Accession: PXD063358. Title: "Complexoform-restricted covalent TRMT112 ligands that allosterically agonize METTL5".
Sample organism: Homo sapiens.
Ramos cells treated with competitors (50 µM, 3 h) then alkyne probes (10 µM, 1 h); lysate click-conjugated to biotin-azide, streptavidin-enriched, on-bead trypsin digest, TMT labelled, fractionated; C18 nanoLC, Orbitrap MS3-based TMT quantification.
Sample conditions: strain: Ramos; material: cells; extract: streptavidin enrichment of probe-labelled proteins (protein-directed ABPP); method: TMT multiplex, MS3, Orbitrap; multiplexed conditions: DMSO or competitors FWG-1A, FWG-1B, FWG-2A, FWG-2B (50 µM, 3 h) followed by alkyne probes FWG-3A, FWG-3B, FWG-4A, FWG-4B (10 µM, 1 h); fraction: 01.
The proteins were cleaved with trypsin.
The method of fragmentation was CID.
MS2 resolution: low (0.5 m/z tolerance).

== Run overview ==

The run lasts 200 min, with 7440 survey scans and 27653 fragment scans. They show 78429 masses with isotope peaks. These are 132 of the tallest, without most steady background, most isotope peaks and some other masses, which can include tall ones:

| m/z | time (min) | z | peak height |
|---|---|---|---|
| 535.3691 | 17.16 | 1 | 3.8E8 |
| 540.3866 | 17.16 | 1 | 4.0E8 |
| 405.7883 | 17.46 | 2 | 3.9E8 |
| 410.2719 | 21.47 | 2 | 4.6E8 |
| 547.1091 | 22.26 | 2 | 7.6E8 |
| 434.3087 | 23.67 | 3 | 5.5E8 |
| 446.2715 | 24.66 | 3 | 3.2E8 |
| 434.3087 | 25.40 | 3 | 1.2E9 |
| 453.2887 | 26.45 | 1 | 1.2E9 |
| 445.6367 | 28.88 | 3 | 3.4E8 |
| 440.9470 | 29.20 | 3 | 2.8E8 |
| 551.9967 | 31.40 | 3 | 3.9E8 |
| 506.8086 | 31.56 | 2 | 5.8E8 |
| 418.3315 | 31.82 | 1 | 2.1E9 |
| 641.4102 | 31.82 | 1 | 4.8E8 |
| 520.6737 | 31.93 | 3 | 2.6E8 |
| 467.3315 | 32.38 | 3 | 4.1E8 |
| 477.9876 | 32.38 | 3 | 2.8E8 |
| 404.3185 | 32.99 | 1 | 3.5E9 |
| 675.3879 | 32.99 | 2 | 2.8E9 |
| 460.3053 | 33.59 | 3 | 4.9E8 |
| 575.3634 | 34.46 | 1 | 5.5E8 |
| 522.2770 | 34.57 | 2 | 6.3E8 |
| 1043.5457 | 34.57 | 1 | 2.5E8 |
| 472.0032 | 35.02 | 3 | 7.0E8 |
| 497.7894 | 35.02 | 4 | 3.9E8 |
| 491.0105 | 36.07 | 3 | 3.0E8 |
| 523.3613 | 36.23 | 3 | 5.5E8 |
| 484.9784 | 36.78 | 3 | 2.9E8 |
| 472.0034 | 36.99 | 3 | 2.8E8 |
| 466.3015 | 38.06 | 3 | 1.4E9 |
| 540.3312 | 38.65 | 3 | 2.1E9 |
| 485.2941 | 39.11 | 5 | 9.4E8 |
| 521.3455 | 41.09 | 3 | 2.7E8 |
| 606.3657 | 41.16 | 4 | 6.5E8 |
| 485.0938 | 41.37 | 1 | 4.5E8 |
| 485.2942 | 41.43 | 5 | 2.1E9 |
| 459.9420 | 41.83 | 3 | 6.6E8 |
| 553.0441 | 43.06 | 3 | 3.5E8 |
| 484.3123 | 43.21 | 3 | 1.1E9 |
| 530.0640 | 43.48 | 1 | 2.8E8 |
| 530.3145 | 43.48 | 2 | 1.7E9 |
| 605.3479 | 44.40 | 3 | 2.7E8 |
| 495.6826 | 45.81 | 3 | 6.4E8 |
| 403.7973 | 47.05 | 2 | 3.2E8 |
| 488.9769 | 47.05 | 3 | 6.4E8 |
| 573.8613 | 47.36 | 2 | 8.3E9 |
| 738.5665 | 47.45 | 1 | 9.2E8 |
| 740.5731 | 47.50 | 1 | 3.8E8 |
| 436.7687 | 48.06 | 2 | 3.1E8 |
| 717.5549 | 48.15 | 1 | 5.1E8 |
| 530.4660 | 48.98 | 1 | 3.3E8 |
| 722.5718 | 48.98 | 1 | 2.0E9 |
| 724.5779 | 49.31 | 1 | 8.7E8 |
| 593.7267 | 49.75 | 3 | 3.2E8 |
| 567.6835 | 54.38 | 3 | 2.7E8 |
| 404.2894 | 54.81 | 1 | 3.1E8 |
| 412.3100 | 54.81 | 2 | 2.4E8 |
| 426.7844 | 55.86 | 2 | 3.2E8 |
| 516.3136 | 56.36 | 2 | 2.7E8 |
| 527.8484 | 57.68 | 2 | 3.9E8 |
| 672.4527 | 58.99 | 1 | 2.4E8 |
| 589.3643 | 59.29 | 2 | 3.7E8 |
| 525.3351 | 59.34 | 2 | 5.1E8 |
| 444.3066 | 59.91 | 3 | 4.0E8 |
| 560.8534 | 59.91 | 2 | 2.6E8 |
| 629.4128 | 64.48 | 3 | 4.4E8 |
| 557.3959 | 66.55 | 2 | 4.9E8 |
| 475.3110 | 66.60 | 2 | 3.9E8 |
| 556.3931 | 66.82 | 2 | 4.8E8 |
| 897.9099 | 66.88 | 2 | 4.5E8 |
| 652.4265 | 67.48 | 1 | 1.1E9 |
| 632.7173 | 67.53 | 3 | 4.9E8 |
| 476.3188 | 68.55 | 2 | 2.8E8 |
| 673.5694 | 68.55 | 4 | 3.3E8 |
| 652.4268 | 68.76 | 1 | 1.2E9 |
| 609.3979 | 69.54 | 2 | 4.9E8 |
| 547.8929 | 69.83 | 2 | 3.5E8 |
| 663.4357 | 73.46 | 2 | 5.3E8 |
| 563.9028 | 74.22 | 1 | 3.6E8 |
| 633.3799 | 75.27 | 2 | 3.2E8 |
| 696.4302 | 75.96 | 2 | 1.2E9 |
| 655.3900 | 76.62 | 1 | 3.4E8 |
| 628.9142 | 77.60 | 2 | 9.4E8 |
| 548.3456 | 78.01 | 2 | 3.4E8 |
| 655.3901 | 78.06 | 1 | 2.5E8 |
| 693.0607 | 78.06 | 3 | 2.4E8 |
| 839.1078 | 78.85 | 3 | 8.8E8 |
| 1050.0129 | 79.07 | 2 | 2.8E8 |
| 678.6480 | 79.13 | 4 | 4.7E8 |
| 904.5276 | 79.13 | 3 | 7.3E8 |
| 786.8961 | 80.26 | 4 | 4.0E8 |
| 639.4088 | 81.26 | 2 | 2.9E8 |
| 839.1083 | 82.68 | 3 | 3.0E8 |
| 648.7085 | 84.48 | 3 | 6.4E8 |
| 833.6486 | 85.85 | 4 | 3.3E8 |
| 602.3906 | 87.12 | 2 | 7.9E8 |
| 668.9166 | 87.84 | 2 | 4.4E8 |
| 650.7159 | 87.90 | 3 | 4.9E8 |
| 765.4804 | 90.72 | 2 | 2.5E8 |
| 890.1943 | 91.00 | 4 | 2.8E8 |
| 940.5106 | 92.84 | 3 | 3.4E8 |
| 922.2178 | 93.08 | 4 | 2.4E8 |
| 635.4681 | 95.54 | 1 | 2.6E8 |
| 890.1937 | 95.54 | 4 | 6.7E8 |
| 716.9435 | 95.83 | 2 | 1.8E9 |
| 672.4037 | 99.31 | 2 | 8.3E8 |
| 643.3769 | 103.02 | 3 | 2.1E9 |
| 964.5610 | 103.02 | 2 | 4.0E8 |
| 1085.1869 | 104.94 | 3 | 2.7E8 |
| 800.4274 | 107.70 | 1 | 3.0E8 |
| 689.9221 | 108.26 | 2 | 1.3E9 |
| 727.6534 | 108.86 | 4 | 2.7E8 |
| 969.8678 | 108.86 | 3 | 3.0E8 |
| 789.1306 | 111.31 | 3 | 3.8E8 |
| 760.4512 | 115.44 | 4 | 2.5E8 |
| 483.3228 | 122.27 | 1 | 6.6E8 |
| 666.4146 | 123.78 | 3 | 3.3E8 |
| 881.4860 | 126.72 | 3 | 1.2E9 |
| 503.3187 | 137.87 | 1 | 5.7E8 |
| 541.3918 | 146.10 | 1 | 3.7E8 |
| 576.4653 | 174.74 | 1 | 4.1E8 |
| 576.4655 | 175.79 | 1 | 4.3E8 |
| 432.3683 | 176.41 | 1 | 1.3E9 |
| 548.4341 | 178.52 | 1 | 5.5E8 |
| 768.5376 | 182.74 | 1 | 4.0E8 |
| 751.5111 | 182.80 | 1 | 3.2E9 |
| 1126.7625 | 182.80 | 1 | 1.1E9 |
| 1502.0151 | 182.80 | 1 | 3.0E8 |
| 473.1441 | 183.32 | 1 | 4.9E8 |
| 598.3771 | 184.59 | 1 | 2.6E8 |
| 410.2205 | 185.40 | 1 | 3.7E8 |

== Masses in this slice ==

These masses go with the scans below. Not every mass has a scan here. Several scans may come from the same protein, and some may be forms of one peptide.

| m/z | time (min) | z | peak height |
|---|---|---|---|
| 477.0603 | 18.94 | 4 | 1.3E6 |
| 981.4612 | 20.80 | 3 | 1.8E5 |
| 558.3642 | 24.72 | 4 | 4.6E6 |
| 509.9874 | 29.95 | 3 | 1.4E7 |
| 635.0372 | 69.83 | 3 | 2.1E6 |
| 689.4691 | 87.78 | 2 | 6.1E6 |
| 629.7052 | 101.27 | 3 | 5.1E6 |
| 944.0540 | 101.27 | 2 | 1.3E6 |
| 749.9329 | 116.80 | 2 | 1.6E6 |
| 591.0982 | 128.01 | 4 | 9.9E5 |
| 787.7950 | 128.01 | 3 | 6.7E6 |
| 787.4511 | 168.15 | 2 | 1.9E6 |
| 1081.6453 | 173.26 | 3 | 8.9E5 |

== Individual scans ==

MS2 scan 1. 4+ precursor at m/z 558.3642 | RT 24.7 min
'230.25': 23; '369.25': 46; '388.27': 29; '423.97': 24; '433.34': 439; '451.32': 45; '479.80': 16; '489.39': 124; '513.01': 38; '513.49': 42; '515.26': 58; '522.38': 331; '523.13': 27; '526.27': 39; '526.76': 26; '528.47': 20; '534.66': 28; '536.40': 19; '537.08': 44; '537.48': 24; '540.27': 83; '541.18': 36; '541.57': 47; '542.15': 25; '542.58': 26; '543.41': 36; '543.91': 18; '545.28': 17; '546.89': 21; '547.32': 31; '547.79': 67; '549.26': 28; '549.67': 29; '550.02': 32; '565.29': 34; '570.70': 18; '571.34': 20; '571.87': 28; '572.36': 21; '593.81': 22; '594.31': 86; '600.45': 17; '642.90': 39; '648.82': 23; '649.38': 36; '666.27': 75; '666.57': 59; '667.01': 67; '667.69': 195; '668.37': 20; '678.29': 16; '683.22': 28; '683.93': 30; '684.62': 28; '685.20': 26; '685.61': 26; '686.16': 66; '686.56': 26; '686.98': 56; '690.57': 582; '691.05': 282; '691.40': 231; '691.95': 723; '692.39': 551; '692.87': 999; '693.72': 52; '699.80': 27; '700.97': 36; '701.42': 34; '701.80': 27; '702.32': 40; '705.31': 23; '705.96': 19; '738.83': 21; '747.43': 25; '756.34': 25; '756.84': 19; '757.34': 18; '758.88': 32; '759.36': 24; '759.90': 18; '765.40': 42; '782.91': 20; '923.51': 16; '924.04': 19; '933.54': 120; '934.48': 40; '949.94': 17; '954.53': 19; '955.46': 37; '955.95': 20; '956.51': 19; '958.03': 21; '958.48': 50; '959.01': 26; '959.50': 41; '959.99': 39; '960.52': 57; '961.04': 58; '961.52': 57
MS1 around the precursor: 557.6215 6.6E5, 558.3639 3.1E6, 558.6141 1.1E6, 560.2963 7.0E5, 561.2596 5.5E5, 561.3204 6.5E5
Candidate peptides:
* (+304.21)-K(+304.21)QK(+304.21)PAVTNK(+304.21) (0.70)
Fragment ions: 433.34 (y1-18 or b2(2+)), 451.32 (y1), 489.39 (b5(3+)), 522.38 (b6(3+)), 565.29 (y2), 594.31 (b8(3+)), 765.40 (y4), 933.54 (y6), 934.48 (y6 isotope)

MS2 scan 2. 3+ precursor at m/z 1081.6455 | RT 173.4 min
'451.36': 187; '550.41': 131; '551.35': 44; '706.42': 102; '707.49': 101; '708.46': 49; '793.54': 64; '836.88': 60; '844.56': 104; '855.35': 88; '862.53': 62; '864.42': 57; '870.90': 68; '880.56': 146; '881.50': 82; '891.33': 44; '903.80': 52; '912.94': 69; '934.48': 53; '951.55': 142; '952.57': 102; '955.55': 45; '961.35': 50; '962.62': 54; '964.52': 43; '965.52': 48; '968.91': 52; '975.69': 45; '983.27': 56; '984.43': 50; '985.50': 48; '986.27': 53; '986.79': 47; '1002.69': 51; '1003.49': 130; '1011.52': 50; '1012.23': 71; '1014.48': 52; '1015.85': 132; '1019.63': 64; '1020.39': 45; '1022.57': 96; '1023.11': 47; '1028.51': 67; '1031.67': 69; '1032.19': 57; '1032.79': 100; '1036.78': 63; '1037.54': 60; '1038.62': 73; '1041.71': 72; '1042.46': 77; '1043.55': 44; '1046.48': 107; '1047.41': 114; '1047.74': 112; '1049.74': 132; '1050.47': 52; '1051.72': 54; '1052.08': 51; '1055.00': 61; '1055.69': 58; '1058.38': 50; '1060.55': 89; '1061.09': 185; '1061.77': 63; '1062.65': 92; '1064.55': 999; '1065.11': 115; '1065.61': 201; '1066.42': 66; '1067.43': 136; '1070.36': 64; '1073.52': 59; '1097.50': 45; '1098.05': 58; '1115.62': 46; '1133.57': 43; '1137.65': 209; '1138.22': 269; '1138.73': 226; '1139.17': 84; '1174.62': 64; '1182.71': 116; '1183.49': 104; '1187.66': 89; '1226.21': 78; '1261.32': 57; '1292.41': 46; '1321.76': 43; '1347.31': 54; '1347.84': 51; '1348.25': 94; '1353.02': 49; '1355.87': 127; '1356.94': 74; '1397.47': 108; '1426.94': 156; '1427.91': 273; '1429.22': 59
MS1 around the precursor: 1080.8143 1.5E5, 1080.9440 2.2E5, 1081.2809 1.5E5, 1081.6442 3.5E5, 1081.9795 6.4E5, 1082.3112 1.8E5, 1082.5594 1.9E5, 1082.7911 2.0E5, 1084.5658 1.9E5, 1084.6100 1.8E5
Candidate peptides:
* (+304.21)-LSTGPALVAAGLAPAEVVVATVASSGVVK(+304.21) (0.90)
Fragment ions: 451.36 (y1), 550.41 (y2), 551.35 (y2 isotope), 706.42 (y4), 793.54 (y5), 880.56 (y6), 881.50 (y6 isotope), 951.55 (y7), 952.57 (y7 isotope), 1065.11 (y20(2+)), 1321.76 (y11), 1347.31 (b27(2+)), 1355.87 (b12), 1356.94 (b12 isotope), 1426.94 (b13)

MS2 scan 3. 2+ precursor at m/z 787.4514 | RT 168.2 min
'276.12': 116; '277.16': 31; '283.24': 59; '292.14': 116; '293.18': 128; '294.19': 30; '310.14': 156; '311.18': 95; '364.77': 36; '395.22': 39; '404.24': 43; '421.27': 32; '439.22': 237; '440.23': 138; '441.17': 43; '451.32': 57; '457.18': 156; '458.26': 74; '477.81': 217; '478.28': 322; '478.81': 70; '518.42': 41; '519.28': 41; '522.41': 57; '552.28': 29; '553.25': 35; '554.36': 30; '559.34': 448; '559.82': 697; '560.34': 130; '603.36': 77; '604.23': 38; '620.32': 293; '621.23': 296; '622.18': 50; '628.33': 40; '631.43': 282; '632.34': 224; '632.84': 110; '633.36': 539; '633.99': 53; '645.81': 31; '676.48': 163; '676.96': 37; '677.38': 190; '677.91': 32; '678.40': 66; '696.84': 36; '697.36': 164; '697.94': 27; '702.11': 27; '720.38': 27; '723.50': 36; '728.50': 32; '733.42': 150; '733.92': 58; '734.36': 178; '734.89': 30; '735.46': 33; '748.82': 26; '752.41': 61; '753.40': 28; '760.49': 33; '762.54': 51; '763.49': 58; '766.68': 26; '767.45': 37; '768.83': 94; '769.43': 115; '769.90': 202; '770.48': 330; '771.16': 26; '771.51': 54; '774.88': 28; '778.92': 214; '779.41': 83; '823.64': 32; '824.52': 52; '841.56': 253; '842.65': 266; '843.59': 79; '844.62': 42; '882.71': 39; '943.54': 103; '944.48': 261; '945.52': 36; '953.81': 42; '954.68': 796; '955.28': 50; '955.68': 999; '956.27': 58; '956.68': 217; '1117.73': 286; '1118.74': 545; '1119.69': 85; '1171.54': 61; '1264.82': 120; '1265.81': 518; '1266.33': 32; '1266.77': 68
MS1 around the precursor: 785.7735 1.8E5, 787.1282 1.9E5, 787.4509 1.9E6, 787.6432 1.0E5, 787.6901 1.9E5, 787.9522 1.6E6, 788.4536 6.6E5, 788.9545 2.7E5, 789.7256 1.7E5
Candidate peptides:
* (+304.21)-VNLPLIYFQY (0.99)
Fragment ions: 292.14 (y2-18), 293.18 (y2-17), 310.14 (y2), 404.24 (b1), 439.22 (y3-18), 457.18 (y3), 518.42 (b2), 620.32 (y4), 631.43 (b3), 728.50 (b4), 733.42 (y5), 823.64 (b5-18), 824.52 (b5-17), 841.56 (b5), 943.54 (y7), 954.68 (b6), 1117.73 (b7), 1264.82 (b8)

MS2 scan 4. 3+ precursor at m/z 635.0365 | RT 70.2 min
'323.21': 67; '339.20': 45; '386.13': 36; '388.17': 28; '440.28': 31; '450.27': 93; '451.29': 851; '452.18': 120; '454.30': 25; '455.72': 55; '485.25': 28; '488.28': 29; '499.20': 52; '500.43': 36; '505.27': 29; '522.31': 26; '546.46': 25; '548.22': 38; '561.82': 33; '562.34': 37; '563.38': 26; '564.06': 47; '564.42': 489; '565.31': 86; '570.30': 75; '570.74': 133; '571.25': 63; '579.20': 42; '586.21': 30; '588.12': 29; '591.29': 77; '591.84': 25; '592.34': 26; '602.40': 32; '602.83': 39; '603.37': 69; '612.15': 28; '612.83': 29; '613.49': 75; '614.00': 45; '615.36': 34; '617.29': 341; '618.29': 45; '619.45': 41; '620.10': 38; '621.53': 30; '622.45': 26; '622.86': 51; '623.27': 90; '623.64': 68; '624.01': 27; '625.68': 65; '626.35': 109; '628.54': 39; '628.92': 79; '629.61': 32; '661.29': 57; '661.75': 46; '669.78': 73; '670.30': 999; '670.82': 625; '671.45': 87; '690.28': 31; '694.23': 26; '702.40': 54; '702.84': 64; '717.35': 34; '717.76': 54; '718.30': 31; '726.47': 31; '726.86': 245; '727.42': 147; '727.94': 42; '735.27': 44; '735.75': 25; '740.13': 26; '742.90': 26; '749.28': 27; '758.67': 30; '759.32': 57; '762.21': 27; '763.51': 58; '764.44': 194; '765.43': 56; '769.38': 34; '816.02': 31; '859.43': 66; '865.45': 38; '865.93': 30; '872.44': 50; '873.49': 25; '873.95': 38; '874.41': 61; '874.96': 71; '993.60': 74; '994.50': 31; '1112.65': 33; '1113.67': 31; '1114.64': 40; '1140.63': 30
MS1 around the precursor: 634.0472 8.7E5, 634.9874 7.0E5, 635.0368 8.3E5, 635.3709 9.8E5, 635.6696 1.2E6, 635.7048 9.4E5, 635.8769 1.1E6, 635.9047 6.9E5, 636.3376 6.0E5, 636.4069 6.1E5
Candidate peptides:
* (+304.21)-AQIFTQM(+15.99)QALK(+304.21) (0.99)
Fragment ions: 451.29 (y1), 452.18 (y1 isotope), 564.42 (y2), 565.31 (y2 isotope), 570.74 (b7(2+) or y7(2+)), 617.29 (b3), 618.29 (b3 isotope), 670.30 (b9(2+)), 726.86 (b10(2+)), 763.51 (y4), 764.44 (b4 or y10(2+)), 865.45 (b5), 993.60 (b6), 994.50 (b6 isotope), 1140.63 (b7)

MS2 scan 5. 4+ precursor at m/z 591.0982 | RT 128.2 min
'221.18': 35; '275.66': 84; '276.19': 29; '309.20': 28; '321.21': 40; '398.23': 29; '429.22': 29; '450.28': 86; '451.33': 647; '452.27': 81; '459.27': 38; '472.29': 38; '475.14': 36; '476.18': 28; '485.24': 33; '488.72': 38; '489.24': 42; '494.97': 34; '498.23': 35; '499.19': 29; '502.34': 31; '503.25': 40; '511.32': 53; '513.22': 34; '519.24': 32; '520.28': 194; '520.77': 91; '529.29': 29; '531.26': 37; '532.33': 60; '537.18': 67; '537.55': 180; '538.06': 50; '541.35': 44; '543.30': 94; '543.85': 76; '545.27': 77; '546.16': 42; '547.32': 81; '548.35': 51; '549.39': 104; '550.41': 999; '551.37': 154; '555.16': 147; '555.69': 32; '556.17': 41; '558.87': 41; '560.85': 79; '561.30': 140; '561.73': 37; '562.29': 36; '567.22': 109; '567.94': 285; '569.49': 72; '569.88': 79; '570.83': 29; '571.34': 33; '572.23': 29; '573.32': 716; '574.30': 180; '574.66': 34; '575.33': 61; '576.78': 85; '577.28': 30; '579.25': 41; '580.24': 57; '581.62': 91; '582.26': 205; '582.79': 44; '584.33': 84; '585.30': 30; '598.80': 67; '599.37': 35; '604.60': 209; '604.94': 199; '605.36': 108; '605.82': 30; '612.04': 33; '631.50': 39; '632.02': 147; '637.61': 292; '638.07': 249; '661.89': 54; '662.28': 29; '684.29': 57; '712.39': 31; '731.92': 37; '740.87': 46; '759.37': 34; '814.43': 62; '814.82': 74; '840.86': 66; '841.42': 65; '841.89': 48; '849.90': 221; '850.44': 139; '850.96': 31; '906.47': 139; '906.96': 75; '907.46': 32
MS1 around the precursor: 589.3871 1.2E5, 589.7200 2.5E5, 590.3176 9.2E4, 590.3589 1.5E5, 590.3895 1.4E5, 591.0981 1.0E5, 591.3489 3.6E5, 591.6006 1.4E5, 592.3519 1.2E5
Candidate peptides:
* (+304.21)-AVVYSNTIQSIM(+15.99)AIVK(+304.21) (0.99)
Fragment ions: 275.66 (y2(2+)), 451.33 (y1), 452.27 (y1 isotope), 550.41 (y2), 551.37 (y2 isotope), 567.94 (b8-18(2+)), 576.78 (b8(2+)), 632.02 (b9-18(2+)), 849.90 (b13(2+)), 906.47 (b14(2+))

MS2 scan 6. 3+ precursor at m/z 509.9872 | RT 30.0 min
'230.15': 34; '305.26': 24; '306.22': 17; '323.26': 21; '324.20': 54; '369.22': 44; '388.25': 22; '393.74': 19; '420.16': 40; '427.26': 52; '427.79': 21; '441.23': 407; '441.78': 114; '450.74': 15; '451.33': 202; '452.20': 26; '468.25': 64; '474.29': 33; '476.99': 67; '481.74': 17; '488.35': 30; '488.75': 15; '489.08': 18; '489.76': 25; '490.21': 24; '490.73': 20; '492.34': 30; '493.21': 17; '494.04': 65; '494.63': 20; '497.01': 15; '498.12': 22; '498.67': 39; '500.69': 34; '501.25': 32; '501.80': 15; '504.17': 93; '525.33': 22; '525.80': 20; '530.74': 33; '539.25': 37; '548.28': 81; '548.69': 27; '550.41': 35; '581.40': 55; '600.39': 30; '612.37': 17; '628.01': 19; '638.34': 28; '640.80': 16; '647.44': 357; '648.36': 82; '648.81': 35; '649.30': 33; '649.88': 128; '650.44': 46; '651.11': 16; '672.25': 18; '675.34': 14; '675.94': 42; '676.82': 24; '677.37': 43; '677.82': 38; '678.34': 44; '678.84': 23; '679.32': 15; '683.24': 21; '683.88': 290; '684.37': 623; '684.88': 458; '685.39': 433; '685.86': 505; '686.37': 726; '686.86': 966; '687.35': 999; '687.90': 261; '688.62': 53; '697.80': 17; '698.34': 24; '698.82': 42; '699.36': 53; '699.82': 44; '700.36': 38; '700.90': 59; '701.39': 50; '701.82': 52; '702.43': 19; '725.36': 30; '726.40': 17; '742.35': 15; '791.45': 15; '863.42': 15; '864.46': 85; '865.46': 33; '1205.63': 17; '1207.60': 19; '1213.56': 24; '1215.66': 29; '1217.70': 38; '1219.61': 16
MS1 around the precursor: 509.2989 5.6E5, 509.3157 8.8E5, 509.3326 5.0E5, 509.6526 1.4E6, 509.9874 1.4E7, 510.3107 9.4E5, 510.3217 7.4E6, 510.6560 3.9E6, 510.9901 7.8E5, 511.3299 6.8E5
Candidate peptides:
* (+304.21)-YLGSRPVK(+304.21) (0.90)
Fragment ions: 441.23 (b5(2+)), 451.33 (y1), 452.20 (y1 isotope), 468.25 (b1), 474.29 (y6(2+)), 489.76 (b6(2+)), 504.17 (precursor-18(3+)), 550.41 (y2), 581.40 (b2), 638.34 (b3), 647.44 (y3), 648.36 (y3 isotope), 725.36 (b4), 726.40 (b4 isotope), 864.46 (b5-17), 865.46 (b5-17 isotope)

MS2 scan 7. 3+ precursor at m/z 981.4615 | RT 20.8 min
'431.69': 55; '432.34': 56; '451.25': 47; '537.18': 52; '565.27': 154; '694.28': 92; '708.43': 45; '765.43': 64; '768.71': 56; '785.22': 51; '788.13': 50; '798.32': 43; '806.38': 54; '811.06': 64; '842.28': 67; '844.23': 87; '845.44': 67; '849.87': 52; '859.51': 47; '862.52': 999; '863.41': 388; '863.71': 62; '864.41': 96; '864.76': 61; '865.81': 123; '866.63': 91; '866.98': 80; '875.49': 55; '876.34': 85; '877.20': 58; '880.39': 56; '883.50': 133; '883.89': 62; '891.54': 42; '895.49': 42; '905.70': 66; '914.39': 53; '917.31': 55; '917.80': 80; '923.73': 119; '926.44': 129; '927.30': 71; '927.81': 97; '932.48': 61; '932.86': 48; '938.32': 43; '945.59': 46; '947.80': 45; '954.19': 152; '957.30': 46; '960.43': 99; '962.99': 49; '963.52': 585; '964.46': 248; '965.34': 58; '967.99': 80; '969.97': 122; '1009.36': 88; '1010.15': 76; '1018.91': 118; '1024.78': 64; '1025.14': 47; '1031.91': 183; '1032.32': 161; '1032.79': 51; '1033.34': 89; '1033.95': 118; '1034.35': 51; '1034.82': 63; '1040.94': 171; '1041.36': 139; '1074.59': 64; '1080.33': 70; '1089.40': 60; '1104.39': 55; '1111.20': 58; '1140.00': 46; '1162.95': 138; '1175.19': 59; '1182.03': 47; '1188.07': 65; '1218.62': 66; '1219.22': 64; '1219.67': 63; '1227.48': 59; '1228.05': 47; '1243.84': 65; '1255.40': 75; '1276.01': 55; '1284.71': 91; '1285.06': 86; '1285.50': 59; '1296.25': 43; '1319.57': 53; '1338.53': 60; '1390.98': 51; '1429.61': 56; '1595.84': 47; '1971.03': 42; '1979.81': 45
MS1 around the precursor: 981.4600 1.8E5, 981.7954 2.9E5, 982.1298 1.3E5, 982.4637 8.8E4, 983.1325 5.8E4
Candidate peptides:
* M(+15.99)QVDQEEPHVEEQQQQTPAENK(+304.21) (0.99)
Fragment ions: 451.25 (y1), 565.27 (y2), 694.28 (y3), 765.43 (y4), 798.32 (b13(2+)), 862.52 (y5 or b14(2+)), 876.34 (b7), 877.20 (b7 isotope), 926.44 (b15(2+)), 963.52 (y6), 964.46 (y6 isotope), 1031.91 (b17-18(2+)), 1033.95 (y15(2+)), 1040.94 (b17(2+)), 1162.95 (y17(2+)), 1284.71 (y19(2+)), 1338.53 (b11), 1979.81 (b16)

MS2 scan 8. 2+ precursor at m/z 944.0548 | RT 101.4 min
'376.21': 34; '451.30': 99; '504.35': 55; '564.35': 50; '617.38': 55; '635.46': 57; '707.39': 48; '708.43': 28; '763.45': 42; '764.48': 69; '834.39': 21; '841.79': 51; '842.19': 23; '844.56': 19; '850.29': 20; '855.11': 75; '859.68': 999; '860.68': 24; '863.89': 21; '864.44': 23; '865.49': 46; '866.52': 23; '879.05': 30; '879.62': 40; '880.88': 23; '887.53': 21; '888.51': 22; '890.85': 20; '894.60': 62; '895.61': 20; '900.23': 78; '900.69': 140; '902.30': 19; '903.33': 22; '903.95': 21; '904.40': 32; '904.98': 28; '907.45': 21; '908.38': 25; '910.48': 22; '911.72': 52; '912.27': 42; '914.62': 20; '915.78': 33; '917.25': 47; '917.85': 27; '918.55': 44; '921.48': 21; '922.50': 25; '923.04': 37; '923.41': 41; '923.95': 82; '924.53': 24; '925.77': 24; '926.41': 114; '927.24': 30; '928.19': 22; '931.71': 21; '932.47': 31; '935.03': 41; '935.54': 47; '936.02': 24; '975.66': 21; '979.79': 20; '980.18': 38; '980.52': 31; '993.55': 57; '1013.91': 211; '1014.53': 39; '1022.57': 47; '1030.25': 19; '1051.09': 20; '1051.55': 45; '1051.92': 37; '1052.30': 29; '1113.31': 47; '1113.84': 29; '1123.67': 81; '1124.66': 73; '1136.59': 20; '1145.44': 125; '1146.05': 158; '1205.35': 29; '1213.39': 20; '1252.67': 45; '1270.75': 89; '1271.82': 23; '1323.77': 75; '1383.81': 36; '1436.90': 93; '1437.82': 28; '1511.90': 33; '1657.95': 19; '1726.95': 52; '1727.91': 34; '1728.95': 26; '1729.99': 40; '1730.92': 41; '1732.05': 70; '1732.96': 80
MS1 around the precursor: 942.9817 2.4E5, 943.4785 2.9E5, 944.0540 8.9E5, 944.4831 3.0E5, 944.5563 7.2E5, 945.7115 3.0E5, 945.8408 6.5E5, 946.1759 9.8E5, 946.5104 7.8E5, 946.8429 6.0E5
Relative to scan 4, the neutral mass is about 15.99 Da lighter. Recurring here: scan 4's b3, b5, b6, y1, y2 and y4. Moved by the same mass: that scan's b7 to 1124.66.
Candidate peptides:
* (+304.21)-AQIFTQMQALK(+304.21) (0.99)
Fragment ions: 376.21 (b1), 451.30 (y1), 504.35 (b2), 564.35 (y2), 617.38 (b3), 635.46 (y3), 763.45 (y4), 764.48 (b4), 865.49 (b5), 866.52 (b5 isotope), 894.60 (y5), 895.61 (y5 isotope), 975.66 (b6-18), 993.55 (b6), 1022.57 (y6), 1123.67 (y7), 1124.66 (b7), 1252.67 (b8), 1270.75 (y8), 1271.82 (y8 isotope), 1323.77 (b9), 1383.81 (y9), 1436.90 (b10), 1437.82 (b10 isotope), 1511.90 (y10)

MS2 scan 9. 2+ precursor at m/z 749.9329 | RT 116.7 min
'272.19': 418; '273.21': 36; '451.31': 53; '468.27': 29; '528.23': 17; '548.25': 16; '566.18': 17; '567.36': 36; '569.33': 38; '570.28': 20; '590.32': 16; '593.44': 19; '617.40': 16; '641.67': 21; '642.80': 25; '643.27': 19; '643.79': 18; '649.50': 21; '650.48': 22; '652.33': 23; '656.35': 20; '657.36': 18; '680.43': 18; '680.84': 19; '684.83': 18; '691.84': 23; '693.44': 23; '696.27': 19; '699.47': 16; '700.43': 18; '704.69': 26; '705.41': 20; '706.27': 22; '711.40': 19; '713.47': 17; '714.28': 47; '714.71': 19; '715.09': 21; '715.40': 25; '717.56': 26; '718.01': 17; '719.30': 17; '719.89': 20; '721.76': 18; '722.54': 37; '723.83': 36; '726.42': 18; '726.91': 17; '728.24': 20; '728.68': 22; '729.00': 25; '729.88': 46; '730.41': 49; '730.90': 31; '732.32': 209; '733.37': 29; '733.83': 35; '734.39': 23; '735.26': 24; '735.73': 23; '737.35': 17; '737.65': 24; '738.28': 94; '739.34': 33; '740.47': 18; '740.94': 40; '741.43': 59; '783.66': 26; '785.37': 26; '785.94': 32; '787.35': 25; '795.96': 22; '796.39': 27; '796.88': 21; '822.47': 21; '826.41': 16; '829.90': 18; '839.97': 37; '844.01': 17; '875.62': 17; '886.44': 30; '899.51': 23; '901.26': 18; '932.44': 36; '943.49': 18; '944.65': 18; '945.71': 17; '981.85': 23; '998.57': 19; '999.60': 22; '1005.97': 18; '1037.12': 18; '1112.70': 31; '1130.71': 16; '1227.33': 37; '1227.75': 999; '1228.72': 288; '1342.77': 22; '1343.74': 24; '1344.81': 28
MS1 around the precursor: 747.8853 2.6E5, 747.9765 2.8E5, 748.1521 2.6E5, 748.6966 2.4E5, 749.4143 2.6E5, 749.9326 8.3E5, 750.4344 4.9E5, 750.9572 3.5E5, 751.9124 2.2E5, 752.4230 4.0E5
Candidate peptides:
* (+304.21)-YVFATLLDPR (0.98)
Fragment ions: 272.19 (y2), 468.27 (b1), 567.36 (b2), 886.44 (b5), 932.44 (y8), 999.60 (b6), 1112.70 (b7), 1227.75 (b8), 1228.72 (b8 isotope)

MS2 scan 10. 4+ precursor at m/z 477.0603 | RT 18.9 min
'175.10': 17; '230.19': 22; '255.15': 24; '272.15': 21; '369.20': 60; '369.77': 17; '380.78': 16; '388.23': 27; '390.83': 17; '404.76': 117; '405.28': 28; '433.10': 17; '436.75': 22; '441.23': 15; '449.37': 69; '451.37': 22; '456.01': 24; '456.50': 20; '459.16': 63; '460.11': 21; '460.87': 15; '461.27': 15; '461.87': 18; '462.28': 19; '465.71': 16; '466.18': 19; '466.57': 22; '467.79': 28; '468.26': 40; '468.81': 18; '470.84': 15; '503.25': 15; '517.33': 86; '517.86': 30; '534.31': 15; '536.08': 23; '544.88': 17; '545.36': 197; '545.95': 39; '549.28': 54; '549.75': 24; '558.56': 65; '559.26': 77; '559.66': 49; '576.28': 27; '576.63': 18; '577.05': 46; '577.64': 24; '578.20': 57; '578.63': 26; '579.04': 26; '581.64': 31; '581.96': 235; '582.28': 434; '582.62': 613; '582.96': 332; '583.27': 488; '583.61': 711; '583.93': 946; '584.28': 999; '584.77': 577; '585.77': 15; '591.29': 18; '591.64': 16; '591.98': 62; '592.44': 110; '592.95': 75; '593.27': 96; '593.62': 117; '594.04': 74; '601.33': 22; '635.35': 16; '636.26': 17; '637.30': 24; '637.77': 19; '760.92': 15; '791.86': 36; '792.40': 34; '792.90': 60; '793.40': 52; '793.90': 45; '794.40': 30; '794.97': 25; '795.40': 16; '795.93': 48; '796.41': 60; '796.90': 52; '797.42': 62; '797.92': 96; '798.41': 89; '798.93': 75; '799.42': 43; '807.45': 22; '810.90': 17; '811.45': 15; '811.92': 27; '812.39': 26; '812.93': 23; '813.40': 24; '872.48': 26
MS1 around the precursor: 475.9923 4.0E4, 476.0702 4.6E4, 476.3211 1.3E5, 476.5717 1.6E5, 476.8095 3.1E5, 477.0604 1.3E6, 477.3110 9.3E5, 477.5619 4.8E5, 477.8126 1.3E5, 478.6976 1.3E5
Candidate peptides:
* (+304.21)-K(+304.21)APQPAK(+304.21)PR (0.90)
Fragment ions: 272.15 (y2), 404.76 (b2(2+)), 517.33 (b4(2+)), 545.36 (b7(3+)), 592.44 (b6-18(2+)), 872.48 (y5)

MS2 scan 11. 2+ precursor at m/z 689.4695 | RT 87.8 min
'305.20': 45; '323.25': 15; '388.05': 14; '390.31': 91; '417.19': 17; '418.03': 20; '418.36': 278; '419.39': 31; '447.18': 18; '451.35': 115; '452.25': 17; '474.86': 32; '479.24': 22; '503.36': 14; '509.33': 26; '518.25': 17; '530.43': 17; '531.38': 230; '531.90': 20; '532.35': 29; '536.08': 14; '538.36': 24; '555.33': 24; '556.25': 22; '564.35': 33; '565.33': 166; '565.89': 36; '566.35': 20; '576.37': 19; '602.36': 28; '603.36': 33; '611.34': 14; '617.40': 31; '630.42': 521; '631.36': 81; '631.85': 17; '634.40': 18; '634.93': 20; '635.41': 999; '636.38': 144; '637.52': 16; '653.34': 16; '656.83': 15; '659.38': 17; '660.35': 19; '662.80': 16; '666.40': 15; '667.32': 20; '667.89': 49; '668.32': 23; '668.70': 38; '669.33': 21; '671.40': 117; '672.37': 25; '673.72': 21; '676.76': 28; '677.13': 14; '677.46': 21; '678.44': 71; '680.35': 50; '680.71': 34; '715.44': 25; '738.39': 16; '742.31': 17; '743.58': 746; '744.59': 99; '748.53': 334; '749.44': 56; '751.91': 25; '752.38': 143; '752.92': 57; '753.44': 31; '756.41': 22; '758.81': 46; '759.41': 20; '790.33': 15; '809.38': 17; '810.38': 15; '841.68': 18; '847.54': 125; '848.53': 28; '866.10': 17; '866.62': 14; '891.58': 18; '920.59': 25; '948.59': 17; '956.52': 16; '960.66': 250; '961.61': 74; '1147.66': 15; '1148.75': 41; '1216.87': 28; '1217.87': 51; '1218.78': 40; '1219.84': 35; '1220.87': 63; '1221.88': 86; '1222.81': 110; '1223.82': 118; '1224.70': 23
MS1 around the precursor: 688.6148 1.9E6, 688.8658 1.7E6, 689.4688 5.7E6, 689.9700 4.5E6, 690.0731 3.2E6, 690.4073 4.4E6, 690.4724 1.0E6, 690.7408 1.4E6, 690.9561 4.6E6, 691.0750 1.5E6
Candidate peptides:
* (+304.21)-ILVIPSK(+304.21) (0.99)
Fragment ions: 390.31 (a1), 418.36 (b1), 419.39 (b1 isotope), 451.35 (y1), 452.25 (y1 isotope), 531.38 (b2), 538.36 (y2), 617.40 (y3-18), 630.42 (b3), 631.36 (b3 isotope), 635.41 (y3), 636.38 (y3 isotope), 743.58 (b4), 744.59 (b4 isotope), 748.53 (y4), 749.44 (y4 isotope), 847.54 (y5), 848.53 (y5 isotope), 960.66 (y6), 961.61 (y6 isotope)

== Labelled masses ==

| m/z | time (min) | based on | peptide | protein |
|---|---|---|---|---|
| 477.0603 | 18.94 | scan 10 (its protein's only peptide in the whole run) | (+304.21)-K(+304.21)APQPAK(+304.21)PR | HDAC6 (rests on one peptide) |
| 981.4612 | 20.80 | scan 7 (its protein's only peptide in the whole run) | M(+15.99)QVDQEEPHVEEQQQQTPAENK(+304.21) | HSPA4 (rests on one peptide) |
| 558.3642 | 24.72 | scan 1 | (+304.21)-K(+304.21)QK(+304.21)PAVTNK(+304.21) (uncertain) | POLR3B, if the peptide is right |
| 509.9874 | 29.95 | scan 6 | (+304.21)-YLGSRPVK(+304.21) | SF3B3 |
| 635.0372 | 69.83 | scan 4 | (+304.21)-AQIFTQM(+15.99)QALK(+304.21) | POLR3B |
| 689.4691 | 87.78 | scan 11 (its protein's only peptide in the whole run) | (+304.21)-ILVIPSK(+304.21) | LEMD3 (rests on one peptide) |
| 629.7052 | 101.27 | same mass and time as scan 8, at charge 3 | (+304.21)-AQIFTQMQALK(+304.21) | POLR3B |
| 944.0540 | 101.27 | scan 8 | (+304.21)-AQIFTQMQALK(+304.21) | POLR3B |
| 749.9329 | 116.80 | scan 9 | (+304.21)-YVFATLLDPR | ZBED4 |
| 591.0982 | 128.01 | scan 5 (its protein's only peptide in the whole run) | (+304.21)-AVVYSNTIQSIM(+15.99)AIVK(+304.21) | GNAI2 (rests on one peptide) |
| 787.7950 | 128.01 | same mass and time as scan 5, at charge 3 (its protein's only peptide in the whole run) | (+304.21)-AVVYSNTIQSIM(+15.99)AIVK(+304.21) | GNAI2 (rests on one peptide) |
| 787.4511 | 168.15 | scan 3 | (+304.21)-VNLPLIYFQY | ZBED4 |
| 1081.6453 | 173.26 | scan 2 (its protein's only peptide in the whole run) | (+304.21)-LSTGPALVAAGLAPAEVVVATVASSGVVK(+304.21) | MRTFA (rests on one peptide) |

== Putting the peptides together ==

- Scans 3 and 9: 2 peptides of Zinc finger BED domain-containing protein 4 (ZBED4, O75132). These scans cover residues 1002-1011 and 1162-1171 of its 1171 residues.